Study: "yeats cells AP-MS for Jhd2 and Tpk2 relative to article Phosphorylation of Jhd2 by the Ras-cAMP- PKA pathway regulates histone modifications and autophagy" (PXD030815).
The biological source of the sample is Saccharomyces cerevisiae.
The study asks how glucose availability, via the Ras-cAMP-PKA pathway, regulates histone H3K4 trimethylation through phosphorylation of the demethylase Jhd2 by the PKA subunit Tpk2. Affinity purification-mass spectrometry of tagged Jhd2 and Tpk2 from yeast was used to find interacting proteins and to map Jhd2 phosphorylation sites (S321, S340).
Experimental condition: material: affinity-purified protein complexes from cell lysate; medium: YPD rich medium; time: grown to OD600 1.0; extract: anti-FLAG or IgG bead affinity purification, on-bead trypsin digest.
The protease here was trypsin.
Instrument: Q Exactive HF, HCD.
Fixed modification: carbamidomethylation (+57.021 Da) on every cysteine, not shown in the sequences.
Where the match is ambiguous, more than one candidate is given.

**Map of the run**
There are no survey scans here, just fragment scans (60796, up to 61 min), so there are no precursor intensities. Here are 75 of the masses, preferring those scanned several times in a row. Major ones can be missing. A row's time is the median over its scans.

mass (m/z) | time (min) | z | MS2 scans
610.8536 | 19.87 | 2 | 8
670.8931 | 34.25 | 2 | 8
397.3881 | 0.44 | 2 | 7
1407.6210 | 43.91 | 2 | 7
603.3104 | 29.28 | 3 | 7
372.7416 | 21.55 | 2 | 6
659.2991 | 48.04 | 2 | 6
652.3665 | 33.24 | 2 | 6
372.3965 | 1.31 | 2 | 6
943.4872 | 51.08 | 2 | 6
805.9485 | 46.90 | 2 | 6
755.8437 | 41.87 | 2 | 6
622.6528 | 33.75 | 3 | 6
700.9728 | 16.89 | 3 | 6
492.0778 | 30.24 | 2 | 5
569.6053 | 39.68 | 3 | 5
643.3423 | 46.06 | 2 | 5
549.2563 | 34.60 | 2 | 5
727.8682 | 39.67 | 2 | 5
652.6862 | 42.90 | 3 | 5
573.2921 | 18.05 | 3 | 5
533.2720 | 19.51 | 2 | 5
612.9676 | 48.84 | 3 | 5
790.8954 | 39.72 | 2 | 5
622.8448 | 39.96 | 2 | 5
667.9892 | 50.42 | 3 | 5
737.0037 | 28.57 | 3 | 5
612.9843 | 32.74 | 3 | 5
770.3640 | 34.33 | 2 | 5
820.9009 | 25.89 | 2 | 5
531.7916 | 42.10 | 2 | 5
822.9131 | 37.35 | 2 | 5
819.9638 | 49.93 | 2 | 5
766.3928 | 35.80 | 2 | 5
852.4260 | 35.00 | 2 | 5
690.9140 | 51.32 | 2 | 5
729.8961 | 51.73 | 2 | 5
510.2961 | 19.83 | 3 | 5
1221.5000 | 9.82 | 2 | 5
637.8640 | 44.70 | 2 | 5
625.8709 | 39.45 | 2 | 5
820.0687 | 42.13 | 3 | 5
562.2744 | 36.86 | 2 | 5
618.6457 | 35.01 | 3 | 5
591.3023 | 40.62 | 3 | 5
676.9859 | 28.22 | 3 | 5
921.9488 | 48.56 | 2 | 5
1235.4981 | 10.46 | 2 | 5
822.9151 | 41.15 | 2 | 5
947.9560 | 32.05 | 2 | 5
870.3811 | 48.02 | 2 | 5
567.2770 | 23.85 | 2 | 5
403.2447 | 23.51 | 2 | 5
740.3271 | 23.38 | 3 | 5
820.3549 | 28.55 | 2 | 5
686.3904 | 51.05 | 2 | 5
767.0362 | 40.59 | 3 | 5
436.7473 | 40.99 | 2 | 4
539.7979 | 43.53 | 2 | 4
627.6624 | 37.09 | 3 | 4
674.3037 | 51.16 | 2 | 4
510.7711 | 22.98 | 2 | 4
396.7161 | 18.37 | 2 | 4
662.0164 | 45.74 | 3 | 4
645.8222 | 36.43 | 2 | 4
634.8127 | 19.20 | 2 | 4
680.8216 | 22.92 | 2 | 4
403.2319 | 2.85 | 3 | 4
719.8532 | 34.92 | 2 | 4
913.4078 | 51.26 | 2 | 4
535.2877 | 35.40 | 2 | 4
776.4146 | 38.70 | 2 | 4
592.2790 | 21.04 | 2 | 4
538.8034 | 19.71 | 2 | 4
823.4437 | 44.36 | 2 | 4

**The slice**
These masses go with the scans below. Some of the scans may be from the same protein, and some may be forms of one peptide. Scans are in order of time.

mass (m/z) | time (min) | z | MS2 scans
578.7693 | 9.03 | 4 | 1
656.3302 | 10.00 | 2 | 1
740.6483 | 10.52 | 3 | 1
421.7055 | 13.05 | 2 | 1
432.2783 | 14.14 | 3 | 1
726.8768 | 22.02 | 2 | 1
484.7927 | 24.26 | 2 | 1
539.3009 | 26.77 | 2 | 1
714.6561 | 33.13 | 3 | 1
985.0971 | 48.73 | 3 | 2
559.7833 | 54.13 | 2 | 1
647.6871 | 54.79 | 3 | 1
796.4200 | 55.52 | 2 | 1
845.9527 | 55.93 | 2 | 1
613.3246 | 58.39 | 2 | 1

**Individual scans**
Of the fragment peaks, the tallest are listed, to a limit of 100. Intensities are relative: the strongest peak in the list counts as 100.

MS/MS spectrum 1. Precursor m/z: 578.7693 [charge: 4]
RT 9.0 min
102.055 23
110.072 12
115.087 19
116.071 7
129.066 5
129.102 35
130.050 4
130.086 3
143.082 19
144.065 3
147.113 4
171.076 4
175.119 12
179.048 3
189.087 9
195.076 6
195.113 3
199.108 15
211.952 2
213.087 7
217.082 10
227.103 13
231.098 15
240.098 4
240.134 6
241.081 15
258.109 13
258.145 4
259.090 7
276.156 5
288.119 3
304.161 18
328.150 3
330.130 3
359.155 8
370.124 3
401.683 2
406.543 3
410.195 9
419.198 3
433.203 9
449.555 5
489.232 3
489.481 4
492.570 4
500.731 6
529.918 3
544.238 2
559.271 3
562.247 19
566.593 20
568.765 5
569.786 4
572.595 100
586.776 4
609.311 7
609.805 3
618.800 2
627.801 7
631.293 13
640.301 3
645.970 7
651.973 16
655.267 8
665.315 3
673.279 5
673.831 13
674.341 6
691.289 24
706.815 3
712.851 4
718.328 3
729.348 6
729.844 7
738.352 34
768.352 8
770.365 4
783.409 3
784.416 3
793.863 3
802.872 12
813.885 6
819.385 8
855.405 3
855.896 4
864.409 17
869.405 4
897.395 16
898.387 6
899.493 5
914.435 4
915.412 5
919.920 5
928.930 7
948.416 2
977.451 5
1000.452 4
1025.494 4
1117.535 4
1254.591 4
Interpretation: AADTPETSDAVHTEQKPEEEK
Match confidence: 99%
From: RNA polymerase II-associated protein 1 (PAF1, P38351)
Assignments:
102.055: E immonium
110.072: H immonium
115.087: a2
129.102: y1-H2O
130.086: y1-NH3
143.082: b2
147.113: y1
240.098: b3-H2O
258.109: b3
258.145: y2-H2O
276.156: y2
288.119: int. ADT
328.150: int. TPE
359.155: b4
559.271: y9++
618.800: y10-H2O++
627.801: y10++
631.293: y5
651.973: y17+++
712.851: y12++
770.365: y13++
813.885: y14++
855.405: y15-H2O++
855.896: y15-NH3++
864.409: y15++
919.920: y16-H2O++
928.930: y16++
977.451: y17++
1117.535: y9
1254.591: y10
Likely also present: EEEERLEKEEEER/3 at m/z 578.60, with y1 175.119, y2 304.161, y3 433.203, y4 562.247, b5 673.279, y5 691.289, y6 819.385

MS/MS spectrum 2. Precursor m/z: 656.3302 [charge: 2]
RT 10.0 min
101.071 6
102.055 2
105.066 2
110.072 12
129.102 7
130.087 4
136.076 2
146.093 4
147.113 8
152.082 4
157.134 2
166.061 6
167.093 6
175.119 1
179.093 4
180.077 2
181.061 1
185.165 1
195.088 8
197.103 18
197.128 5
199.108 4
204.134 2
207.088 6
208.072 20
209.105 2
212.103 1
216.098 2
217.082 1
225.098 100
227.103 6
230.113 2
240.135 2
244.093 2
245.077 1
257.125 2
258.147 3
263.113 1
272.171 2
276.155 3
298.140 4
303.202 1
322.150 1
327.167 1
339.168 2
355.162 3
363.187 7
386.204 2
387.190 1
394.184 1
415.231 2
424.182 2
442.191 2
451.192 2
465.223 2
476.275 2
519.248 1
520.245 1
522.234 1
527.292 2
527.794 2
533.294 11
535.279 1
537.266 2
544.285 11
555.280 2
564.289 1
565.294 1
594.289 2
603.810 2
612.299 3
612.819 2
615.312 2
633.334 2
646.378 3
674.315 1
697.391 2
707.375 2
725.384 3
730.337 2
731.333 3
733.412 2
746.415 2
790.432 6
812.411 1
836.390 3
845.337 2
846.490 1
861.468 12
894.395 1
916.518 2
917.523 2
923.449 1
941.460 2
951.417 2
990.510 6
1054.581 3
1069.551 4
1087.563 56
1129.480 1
Interpretation: SHPEAGSIGISEK
Match confidence: 99%
From: Glutathione reductase (GLR1, P41921)
Assignments:
102.055: E immonium
110.072: H immonium
129.102: y1-H2O
130.087: y1-NH3
147.113: y1
197.103: a2
199.108: int. PE-CO
207.088: b2-H2O
216.098: int. AGS
217.082: int. SE
225.098: b2
227.103: int. PE
258.147: y2-H2O
276.155: y2
298.140: int. PEA
322.150: b3
355.162: int. PEAG
363.187: y3
387.190: int. GISE
442.191: int. PEAGS
451.192: b4
476.275: y4
522.234: b5
533.294: y5
535.279: y11-H2O++
544.285: y11++
555.280: int. PEAGSI
603.810: y12-H2O++
612.819: y12++
646.378: y6
733.412: y7
790.432: y8
836.390: b9
861.468: y9
990.510: y10
1069.551: y11-H2O
1087.563: y11

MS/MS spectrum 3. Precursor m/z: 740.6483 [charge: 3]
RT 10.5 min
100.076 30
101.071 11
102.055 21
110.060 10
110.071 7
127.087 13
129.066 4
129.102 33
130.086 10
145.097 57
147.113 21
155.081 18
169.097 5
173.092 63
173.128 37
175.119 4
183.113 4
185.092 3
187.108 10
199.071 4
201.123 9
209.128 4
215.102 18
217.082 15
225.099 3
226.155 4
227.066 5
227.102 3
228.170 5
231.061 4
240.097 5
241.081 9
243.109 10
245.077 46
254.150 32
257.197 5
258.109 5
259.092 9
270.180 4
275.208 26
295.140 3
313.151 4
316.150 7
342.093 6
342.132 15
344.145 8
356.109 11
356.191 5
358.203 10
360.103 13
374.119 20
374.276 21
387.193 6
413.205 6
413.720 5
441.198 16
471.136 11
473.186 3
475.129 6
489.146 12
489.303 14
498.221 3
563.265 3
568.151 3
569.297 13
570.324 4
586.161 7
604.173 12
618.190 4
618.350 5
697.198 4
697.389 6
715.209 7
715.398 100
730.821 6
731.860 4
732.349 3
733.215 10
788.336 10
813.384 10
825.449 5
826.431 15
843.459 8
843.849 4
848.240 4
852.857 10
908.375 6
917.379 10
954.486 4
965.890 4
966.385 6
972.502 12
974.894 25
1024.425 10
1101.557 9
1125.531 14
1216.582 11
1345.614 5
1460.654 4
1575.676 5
Interpretation: ATVDEEDDEDEEQPEDVKK
Match confidence: 99%
From: RNA polymerase II-associated protein 1 (PAF1, P38351)
Assignments:
101.071: Q immonium
102.055: E immonium
129.102: y1-H2O
130.086: y1-NH3
145.097: a2
147.113: y1
155.081: b2-H2O
173.092: b2
173.128: int. TV-CO
183.113: int. TV-H2O
187.108: int. VD-CO
201.123: int. TV
215.102: int. VD
217.082: int. DE-CO
227.066: int. DE-H2O
227.102: int. PE
228.170: int. VK
231.061: int. DD
240.097: int. EQ-H2O
241.081: int. EE-H2O
245.077: int. DE
254.150: b3-H2O
257.197: y2-H2O
258.109: int. EQ
259.092: int. EE
275.208: y2
316.150: int. TVD
342.093: int. EDD-H2O
342.132: int. PED
344.145: int. VDE
356.109: int. DEE-H2O
358.203: y6++
360.103: int. EDD
374.119: int. DEE
374.276: y3
413.720: y7-NH3++
441.198: int. PEDV
473.186: int. VDEE
475.129: int. DDED
489.146: int. DEED
489.303: y4
498.221: b5-H2O
569.297: int. PEDVK
618.350: y5
697.389: y6-H2O
715.398: y6
730.821: y12++
788.336: y13++
825.449: y7-H2O
826.431: y7-NH3
843.459: y7
843.849: y14-H2O++
852.857: y14++
908.375: y15-H2O++
917.379: y15++
954.486: y8-H2O
965.890: y16-H2O++
966.385: y16-NH3++
972.502: y8
974.894: y16++
1024.425: y17++
1216.582: y10
1345.614: y11
1575.676: y13

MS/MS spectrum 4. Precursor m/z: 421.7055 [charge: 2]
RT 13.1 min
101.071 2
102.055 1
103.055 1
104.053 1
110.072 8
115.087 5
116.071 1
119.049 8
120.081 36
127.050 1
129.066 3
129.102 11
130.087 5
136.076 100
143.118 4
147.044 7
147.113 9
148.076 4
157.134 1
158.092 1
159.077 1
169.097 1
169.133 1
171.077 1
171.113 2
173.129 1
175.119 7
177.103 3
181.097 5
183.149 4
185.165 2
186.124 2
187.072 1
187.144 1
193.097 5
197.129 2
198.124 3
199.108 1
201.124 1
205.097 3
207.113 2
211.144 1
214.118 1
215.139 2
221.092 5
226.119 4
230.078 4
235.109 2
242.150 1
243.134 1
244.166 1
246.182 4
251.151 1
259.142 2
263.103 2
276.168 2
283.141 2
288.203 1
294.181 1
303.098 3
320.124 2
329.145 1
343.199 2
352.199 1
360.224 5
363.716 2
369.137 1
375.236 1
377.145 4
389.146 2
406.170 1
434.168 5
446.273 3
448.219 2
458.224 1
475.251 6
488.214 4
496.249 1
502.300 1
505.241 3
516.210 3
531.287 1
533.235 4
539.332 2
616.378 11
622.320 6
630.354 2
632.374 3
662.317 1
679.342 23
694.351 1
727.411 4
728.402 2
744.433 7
Interpretation: YGFDNVK
Match confidence: 99%
From: RNA polymerase II-associated protein 1 (PAF1, P38351)
Assignments:
120.081: F immonium
129.102: y1-H2O
130.087: y1-NH3
136.076: Y immonium
147.113: y1
177.103: int. GF-CO
186.124: int. NV-CO
193.097: a2
205.097: int. GF
214.118: int. NV
221.092: b2
230.078: int. DN
235.109: int. FD-CO
246.182: y2
263.103: int. FD
320.124: int. GFD
329.145: int. DNV
343.199: y3-NH3
360.224: y3
377.145: int. FDN
434.168: int. GFDN
458.224: y4-NH3
475.251: y4
622.320: y5
662.317: y6-NH3
679.342: y6

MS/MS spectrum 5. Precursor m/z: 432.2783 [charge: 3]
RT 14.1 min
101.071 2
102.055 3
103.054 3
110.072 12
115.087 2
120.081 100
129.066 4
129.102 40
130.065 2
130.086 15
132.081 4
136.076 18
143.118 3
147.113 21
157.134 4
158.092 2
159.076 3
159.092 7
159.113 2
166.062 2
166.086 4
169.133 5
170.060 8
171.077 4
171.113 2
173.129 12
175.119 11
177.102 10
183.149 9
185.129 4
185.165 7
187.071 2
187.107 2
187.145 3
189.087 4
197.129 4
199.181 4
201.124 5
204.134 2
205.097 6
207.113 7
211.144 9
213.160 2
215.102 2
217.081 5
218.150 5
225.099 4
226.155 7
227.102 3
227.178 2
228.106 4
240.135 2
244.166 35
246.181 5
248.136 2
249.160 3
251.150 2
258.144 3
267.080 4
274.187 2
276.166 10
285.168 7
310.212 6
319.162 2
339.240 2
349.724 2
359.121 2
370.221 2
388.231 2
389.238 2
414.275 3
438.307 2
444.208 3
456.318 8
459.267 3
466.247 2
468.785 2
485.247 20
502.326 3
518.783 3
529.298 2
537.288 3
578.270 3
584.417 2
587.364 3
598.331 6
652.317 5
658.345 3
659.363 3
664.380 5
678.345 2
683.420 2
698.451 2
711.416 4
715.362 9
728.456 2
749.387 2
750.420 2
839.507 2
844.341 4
Interpretation: RVNDIIKPLVK
Match confidence: 99%
From: RNA polymerase II-associated protein 1 (PAF1, P38351)
Assignments:
120.081: b2-NH3++
129.102: y1-H2O
130.086: y1-NH3
147.113: y1
177.102: b3-NH3++
246.181: y2
310.212: int. PLV
339.240: int. IKP
370.221: b3
438.307: y4-H2O
456.318: y4
468.785: b8++
485.247: b4
584.417: y5
598.331: b5
683.420: a6
711.416: b6
839.507: b7

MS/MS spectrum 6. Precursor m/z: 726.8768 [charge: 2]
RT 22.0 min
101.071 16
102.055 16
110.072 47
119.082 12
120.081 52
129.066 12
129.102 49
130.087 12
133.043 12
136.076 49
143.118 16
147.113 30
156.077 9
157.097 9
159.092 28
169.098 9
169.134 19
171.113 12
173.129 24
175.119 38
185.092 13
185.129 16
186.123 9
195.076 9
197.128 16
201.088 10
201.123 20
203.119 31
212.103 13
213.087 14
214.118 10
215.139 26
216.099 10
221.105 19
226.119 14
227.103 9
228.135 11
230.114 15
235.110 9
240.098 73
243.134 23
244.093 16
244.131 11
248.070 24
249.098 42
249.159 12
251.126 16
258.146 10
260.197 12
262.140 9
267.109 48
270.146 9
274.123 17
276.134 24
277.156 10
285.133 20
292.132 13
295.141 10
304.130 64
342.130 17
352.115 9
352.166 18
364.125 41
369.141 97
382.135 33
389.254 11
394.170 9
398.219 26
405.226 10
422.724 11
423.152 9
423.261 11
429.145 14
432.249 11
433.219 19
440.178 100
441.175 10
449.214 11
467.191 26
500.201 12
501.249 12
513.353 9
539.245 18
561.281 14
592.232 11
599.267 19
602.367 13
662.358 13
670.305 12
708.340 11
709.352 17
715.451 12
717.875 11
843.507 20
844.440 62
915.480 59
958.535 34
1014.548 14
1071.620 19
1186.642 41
Interpretation: EHDIDQLNVTLR
Match confidence: 99%
From: RNA polymerase II-associated protein 1 (PAF1, P38351)
Assignments:
101.071: Q immonium
102.055: a1
110.072: H immonium
175.119: y1
249.098: b2-H2O
267.109: b2
364.125: b3-H2O
382.135: b3
389.254: y3
592.232: b5-H2O
602.367: y5
662.358: y11++
715.451: y6
717.875: p-H2O++
843.507: y7
958.535: y8
1071.620: y9
1186.642: y10

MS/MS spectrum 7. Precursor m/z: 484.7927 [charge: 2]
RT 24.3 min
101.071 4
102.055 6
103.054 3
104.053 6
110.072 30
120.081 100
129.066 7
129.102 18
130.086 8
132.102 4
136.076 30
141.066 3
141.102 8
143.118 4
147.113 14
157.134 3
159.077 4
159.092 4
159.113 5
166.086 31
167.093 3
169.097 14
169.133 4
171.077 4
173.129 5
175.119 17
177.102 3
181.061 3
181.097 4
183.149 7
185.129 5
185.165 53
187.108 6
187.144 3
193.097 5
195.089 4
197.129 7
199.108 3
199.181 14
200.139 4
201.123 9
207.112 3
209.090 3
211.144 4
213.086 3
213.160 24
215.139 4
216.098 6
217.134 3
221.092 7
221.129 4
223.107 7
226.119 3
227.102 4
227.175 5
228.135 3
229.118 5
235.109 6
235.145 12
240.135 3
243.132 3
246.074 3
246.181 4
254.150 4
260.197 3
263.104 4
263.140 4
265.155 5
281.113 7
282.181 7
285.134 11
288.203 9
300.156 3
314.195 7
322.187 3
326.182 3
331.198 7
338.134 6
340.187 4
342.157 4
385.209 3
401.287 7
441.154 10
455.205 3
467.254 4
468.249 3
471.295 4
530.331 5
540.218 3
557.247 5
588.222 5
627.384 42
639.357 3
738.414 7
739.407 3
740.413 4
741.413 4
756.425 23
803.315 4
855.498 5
Interpretation: VIEPEIIR
Match confidence: 50%
Alternatives: VIPEEIIR, 25%
Assignments for the first candidate:
102.055: E immonium
175.119: y1
185.165: a2
213.160: b2
288.203: y2
314.195: y5++
340.187: int. IEP
401.287: y3
530.331: y4
627.384: y5
738.414: y6-H2O
756.425: y6

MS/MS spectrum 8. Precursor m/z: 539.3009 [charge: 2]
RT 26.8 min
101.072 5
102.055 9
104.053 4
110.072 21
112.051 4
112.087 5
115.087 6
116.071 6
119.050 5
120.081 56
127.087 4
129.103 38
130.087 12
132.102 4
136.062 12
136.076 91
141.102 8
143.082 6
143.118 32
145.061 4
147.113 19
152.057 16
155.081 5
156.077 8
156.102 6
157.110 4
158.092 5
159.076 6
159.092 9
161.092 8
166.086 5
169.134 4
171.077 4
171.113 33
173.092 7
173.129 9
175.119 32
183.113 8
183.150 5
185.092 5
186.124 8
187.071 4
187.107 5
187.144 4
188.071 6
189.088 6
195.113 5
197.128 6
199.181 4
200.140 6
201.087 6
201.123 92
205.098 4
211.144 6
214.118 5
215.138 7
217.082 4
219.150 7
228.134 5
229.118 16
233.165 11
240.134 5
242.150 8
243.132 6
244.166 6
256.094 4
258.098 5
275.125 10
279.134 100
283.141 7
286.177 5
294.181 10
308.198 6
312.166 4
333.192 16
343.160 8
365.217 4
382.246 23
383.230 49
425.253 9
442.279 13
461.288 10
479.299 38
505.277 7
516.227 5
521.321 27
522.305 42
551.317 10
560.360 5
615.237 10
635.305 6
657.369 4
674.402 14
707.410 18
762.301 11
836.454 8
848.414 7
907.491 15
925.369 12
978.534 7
Interpretation: VAAEGVGSLFK
Match confidence: 90%
From: ADP,ATP carrier protein 2 (PET9, P18239)
Assignments:
102.055: E immonium
120.081: F immonium
129.103: y1-H2O
130.087: y1-NH3
143.118: a2
147.113: y1
171.113: b2
242.150: b3
294.181: y2
551.317: y5
707.410: y7
836.454: y8
907.491: y9
978.534: y10

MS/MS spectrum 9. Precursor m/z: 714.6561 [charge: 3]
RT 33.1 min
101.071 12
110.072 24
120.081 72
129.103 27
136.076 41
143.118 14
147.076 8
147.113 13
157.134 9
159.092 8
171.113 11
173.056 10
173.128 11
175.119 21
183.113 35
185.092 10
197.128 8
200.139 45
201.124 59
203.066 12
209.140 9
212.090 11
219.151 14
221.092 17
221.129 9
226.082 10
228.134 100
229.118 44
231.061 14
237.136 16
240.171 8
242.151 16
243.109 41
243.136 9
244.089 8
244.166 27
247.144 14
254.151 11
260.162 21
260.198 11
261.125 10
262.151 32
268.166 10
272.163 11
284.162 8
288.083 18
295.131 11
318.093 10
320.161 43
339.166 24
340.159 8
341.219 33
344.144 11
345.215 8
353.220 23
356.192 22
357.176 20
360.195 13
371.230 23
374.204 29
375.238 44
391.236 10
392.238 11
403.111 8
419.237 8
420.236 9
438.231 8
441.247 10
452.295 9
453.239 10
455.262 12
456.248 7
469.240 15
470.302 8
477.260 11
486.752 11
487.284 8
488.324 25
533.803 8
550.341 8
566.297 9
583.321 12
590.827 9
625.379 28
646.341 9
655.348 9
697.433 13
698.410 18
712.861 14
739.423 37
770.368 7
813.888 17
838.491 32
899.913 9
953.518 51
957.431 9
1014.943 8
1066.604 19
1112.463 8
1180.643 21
Interpretation: LDDGDSDDENLDVNHIISR
Match confidence: 99%
From: RNA polymerase II-associated protein 1 (PAF1, P38351)
Assignments:
110.072: H immonium
175.119: y1
201.124: a2
229.118: b2
262.151: y2
288.083: int. DDG
318.093: int. DSD
339.166: int. ENL-H2O
344.144: b3
357.176: int. ENL
375.238: y3
403.111: int. DDGD
477.260: y8++
488.324: y4
533.803: y9++
590.827: y10++
625.379: y5
646.341: y11-H2O++
655.348: y11++
712.861: y12++
739.423: y6
770.368: y13++
813.888: y14++
838.491: y7
899.913: y16++
953.518: y8
957.431: y17++
1014.943: y18++
1066.604: y9
1180.643: y10

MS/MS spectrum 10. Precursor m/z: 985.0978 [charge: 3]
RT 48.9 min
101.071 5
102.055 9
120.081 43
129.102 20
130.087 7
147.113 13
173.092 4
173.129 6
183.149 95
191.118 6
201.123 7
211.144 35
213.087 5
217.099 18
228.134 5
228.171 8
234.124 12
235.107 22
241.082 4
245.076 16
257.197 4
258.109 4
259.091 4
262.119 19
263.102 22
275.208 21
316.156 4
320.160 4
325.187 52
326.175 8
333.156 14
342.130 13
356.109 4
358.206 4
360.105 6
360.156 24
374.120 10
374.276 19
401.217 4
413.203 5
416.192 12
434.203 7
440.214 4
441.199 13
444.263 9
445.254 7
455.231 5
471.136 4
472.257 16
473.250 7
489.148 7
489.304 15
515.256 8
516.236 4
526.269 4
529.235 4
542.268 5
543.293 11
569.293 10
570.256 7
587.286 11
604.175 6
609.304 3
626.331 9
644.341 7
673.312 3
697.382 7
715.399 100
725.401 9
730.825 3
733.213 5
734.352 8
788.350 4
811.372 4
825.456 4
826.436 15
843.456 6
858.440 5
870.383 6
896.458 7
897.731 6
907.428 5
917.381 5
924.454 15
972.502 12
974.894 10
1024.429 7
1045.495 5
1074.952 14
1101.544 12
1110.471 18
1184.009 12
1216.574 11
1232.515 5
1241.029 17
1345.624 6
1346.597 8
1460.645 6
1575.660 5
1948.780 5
Against scan 3, this peptide measures about 733.35 Da heavier. The peaks in common include scan 3's y8, y10, y11, y12++, y13, y15++, y16++ and y17++.
Interpretation: FDPINFATVDEEDDEDEEQPEDVKK
Match confidence: 99%
From: RNA polymerase II-associated protein 1 (PAF1, P38351)
Assignments:
101.071: Q immonium
102.055: E immonium
120.081: F immonium
129.102: y1-H2O
130.087: y1-NH3
147.113: y1
173.092: int. AT
173.129: int. TV-CO
183.149: int. PI-CO
201.123: int. TV
211.144: int. PI
213.087: int. DP
228.134: int. IN
228.171: int. VK
234.124: int. NF-CO
235.107: a2
241.082: int. EE-H2O
245.076: int. DE
257.197: y2-H2O
258.109: int. EQ
259.091: int. EE
262.119: int. NF
263.102: b2
275.208: y2
320.160: int. FAT
325.187: int. PIN
333.156: int. NFA
342.130: int. PED
356.109: int. DEE-H2O
358.206: y6++
360.105: int. EDD
360.156: b3
374.120: int. DEE
374.276: y3
434.203: int. NFAT
440.214: int. DPIN
441.199: int. PEDV
455.231: b4-H2O
472.257: int. PINF
489.148: int. DEED
489.304: y4
542.268: y9-H2O++
543.293: int. PINFA
569.293: int. PEDVK
570.256: b5-NH3
587.286: b5
644.341: int. PINFAT
673.312: y11++
697.382: y6-H2O
715.399: y6
730.825: y12++
734.352: b6
825.456: y7-H2O
826.436: y7-NH3
843.456: y7
897.731: y23+++
917.381: y15++
972.502: y8
974.894: y16++
1024.429: y17++
1074.952: y18++
1101.544: y9
1110.471: y19++
1184.009: y20++
1216.574: y10
1232.515: y21-NH3++
1241.029: y21++
1345.624: y11
1460.645: y12
1575.660: y13
1948.780: y16

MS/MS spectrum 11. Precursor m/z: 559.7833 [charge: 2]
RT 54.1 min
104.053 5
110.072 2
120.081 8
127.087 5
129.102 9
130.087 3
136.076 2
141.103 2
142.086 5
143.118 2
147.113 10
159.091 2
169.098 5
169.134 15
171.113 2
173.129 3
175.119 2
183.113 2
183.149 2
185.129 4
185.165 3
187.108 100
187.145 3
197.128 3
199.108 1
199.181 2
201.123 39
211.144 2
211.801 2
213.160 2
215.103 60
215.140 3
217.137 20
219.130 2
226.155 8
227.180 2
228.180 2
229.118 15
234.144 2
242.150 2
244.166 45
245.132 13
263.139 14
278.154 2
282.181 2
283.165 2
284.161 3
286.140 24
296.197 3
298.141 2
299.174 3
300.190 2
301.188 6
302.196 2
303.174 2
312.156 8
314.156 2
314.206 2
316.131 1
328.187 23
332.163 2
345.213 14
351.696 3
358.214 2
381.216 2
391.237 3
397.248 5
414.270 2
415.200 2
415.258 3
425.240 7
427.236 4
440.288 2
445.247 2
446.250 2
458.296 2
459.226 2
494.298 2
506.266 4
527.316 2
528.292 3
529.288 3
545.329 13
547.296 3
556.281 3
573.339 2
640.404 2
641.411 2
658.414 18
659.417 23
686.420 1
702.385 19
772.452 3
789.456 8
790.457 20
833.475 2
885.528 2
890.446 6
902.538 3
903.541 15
Interpretation: DLGMPVDLMK
Match confidence: 99%
From: RNA polymerase II-associated protein 1 (PAF1, P38351)
Assignments:
104.053: M immonium
129.102: y1-H2O
130.087: y1-NH3
147.113: y1
201.123: a2
229.118: b2
278.154: y2
286.140: b3
303.174: y5++
351.696: y6++
391.237: y3
506.266: y4
702.385: y6
890.446: y8

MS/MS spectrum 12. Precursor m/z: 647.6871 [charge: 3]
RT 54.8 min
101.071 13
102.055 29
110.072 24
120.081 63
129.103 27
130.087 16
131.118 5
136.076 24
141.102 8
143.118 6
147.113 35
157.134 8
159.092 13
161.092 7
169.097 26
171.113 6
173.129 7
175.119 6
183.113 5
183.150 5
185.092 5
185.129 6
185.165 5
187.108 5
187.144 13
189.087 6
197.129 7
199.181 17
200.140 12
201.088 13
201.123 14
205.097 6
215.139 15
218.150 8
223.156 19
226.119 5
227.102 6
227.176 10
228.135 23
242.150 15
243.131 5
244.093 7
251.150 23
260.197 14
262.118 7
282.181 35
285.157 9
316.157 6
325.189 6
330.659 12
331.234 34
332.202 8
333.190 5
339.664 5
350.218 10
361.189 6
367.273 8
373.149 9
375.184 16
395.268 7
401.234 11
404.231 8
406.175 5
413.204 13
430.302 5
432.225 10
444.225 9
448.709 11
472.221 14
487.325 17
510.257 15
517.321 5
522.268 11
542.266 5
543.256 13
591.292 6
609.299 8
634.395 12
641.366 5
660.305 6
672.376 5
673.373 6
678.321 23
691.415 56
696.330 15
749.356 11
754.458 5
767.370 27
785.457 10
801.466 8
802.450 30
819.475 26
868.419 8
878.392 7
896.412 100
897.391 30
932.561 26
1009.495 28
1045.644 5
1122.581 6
Interpretation: HIVGDSSAEILQGFGVAIK
Match confidence: 99%
From: Glutathione reductase (GLR1, P41921)
Assignments:
101.071: Q immonium
102.055: E immonium
110.072: H immonium
120.081: F immonium
129.103: y1-H2O
130.087: y1-NH3
143.118: int. VA-CO
147.113: y1
157.134: int. AI-CO
171.113: int. VA
185.129: int. AI
199.181: int. IL-CO
201.088: int. AE
205.097: int. GF
223.156: a2
227.176: int. IL
228.135: int. GVA
242.150: int. LQ
251.150: b2
260.197: y2
262.118: int. GFG
331.234: y3
339.664: b7-H2O++
350.218: b3
361.189: int. GFGV
375.184: b8-H2O++
430.302: y4
448.709: b9++
487.325: y5
522.268: b5
591.292: b6-H2O
609.299: b6
634.395: y6
678.321: b7-H2O
691.415: y7
696.330: b7
749.356: b8-H2O
767.370: b8
802.450: y8-NH3
819.475: y8
868.419: a9
896.412: b9
932.561: y9
1009.495: b10
1045.644: y10
1122.581: b11

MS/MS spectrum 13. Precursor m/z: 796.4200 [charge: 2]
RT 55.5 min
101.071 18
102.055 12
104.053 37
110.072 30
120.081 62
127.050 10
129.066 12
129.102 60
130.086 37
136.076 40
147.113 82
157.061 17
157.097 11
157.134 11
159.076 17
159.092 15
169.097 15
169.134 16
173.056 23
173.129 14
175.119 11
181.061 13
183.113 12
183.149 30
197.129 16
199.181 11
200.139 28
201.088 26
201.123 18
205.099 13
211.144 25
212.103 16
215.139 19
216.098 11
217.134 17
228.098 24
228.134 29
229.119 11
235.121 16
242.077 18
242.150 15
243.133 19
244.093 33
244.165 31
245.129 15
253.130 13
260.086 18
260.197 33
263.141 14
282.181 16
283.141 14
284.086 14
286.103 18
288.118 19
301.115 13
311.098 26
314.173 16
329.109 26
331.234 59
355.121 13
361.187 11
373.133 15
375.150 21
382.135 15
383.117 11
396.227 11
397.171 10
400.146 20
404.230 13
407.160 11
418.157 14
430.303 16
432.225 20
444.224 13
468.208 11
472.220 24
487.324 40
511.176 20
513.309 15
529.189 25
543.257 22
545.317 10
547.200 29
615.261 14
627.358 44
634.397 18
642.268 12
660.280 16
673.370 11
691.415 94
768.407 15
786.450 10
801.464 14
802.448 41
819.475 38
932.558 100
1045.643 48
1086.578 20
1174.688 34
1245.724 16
Compared with scan 12, the neutral mass is about 349.21 Da lighter. The peaks in common include that scan's y3, y4, y5, y6, y7, y8, y9 and y10. Moved by the same mass: that scan's b5 to 173.056 (b2 here), b6 to 260.086 (b3 here), b8 to 418.157 (b5 here), b9 to 547.200 (b6 here), b10 to 660.280 (b7 here).
Interpretation: GDSSAEILQGFGVAIK
Match confidence: 99%
From: Glutathione reductase (GLR1, P41921)
Assignments:
101.071: Q immonium
102.055: E immonium
120.081: F immonium
129.102: y1-H2O
130.086: y1-NH3
147.113: y1
157.097: int. GV
159.076: int. SA
173.056: b2
201.088: int. AE
205.099: int. GF
215.139: int. EI-CO
228.134: int. GVA
242.077: b3-H2O
242.150: int. LQ
243.133: int. EI
260.086: b3
260.197: y2
288.118: int. SAE
314.173: int. AEI
329.109: b4-H2O
331.234: y3
361.187: int. GFGV
375.150: int. SSAE
400.146: b5-H2O
418.157: b5
430.303: y4
487.324: y5
529.189: b6-H2O
547.200: b6
634.397: y6
642.268: b7-H2O
660.280: b7
691.415: y7
802.448: y8-NH3
819.475: y8
932.558: y9
1045.643: y10
1174.688: y11
1245.724: y12

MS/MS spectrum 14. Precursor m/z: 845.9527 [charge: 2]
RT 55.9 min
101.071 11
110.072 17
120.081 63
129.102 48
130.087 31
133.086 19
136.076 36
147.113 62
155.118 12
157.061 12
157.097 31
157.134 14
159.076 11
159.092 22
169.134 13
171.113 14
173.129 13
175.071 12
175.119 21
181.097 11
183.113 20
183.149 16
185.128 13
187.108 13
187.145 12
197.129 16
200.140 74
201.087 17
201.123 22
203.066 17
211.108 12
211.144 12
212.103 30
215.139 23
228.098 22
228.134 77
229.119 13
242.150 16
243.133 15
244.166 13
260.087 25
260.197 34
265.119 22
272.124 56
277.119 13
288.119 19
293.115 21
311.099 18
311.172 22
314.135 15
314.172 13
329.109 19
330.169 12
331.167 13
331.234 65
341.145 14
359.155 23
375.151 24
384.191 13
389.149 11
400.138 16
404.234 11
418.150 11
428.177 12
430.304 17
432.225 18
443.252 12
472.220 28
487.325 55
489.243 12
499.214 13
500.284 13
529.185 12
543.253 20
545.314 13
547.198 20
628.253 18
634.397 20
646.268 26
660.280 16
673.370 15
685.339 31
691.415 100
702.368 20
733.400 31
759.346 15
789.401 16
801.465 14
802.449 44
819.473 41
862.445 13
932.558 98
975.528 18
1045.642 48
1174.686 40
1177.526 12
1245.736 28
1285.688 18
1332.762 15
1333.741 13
Against scan 13, the neutral mass is about 99.07 Da heavier. The peaks in common include scan 13's y4, y5, y6, y7, y8, y9, y10 and y11. Shifted by that mass: that scan's b2 to 272.124 (b3 here), b3 to 359.155 (b4 here), b6 to 646.268 (b7 here), b7 to 759.346 (b8 here).
Interpretation: VGDSSAEILQGFGVAIK
Match confidence: 99%
From: Glutathione reductase (GLR1, P41921)
Assignments:
101.071: Q immonium
120.081: F immonium
129.102: a2
130.087: y1-NH3
147.113: y1
157.061: int. SS-H2O
157.097: b2
157.134: int. AI-CO
159.076: int. SA
171.113: int. VA
175.071: int. SS
185.128: int. AI
201.087: int. AE
203.066: int. DS
215.139: int. EI-CO
228.134: int. GVA
242.150: int. LQ
243.133: int. EI
260.087: int. GDS
260.197: y2
272.124: b3
288.119: int. SAE
314.172: int. AEI
331.234: y3
341.145: b4-H2O
359.155: b4
375.151: int. SSAE
428.177: b5-H2O
430.304: y4
487.325: y5
499.214: b6-H2O
628.253: b7-H2O
634.397: y6
646.268: b7
691.415: y7
759.346: b8
802.449: y8-NH3
819.473: y8
932.558: y9
1045.642: y10
1174.686: y11
1332.762: y13

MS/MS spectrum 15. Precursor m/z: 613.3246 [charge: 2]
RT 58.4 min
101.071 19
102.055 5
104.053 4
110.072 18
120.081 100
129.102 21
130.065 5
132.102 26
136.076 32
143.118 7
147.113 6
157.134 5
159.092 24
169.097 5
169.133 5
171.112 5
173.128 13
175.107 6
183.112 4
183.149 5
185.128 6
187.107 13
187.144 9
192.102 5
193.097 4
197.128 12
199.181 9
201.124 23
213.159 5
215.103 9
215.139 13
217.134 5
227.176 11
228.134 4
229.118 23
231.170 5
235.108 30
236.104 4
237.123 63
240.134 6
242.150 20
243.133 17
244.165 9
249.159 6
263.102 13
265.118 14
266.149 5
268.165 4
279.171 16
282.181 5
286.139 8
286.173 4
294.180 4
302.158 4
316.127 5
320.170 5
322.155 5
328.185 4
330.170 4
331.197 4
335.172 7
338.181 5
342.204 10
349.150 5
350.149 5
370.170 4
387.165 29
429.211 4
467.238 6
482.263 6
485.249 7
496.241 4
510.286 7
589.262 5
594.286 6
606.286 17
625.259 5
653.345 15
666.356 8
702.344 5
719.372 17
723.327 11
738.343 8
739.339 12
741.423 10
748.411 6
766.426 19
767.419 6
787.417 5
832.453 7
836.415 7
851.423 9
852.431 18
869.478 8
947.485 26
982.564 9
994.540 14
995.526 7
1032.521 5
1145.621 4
Interpretation: KESNFLIDFL
Match confidence: 90%
From: ADP,ATP carrier protein 2 (PET9, P18239)
Assignments:
102.055: E immonium
120.081: F immonium
132.102: y1
240.134: b2-H2O
279.171: y2
342.204: int. LID
349.150: int. SNF
589.262: b5-NH3
606.286: b5
702.344: b6-NH3
719.372: b6
832.453: b7
947.485: b8

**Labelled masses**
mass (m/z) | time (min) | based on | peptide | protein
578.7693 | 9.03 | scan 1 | AADTPETSDAVHTEQKPEEEK | PAF1
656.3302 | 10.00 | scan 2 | SHPEAGSIGISEK | GLR1
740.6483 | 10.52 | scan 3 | ATVDEEDDEDEEQPEDVKK | PAF1
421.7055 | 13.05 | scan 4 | YGFDNVK | PAF1
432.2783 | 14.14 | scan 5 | RVNDIIKPLVK | PAF1
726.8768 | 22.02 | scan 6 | EHDIDQLNVTLR | PAF1
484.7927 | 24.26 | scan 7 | VIEPEIIR (uncertain) | -
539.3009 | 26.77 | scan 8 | VAAEGVGSLFK | PET9
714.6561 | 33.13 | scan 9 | LDDGDSDDENLDVNHIISR | PAF1
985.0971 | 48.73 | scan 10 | FDPINFATVDEEDDEDEEQPEDVKK | PAF1
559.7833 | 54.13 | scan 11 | DLGMPVDLMK | PAF1
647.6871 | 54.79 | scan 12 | HIVGDSSAEILQGFGVAIK | GLR1
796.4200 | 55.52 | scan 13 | GDSSAEILQGFGVAIK | GLR1
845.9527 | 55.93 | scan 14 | VGDSSAEILQGFGVAIK | GLR1
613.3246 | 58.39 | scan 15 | KESNFLIDFL | PET9

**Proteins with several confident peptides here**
- Scans 1, 3, 4, 5, 6, 9, 10 and 11: 8 peptides of RNA polymerase II-associated protein 1 (PAF1, P38351). These scans cover residues 61-70, 84-90, 142-160, 314-336, 353-377 and 419-439 of its 445 residues.
- Scans 2, 12, 13 and 14: 4 peptides of Glutathione reductase (GLR1, P41921). These scans cover residues 378-390 and 439-457 of its 483 residues.
- Scans 8 and 15: 2 peptides of ADP,ATP carrier protein 2 (PET9, P18239). These scans cover residues 19-28 and 276-286 of its 318 residues.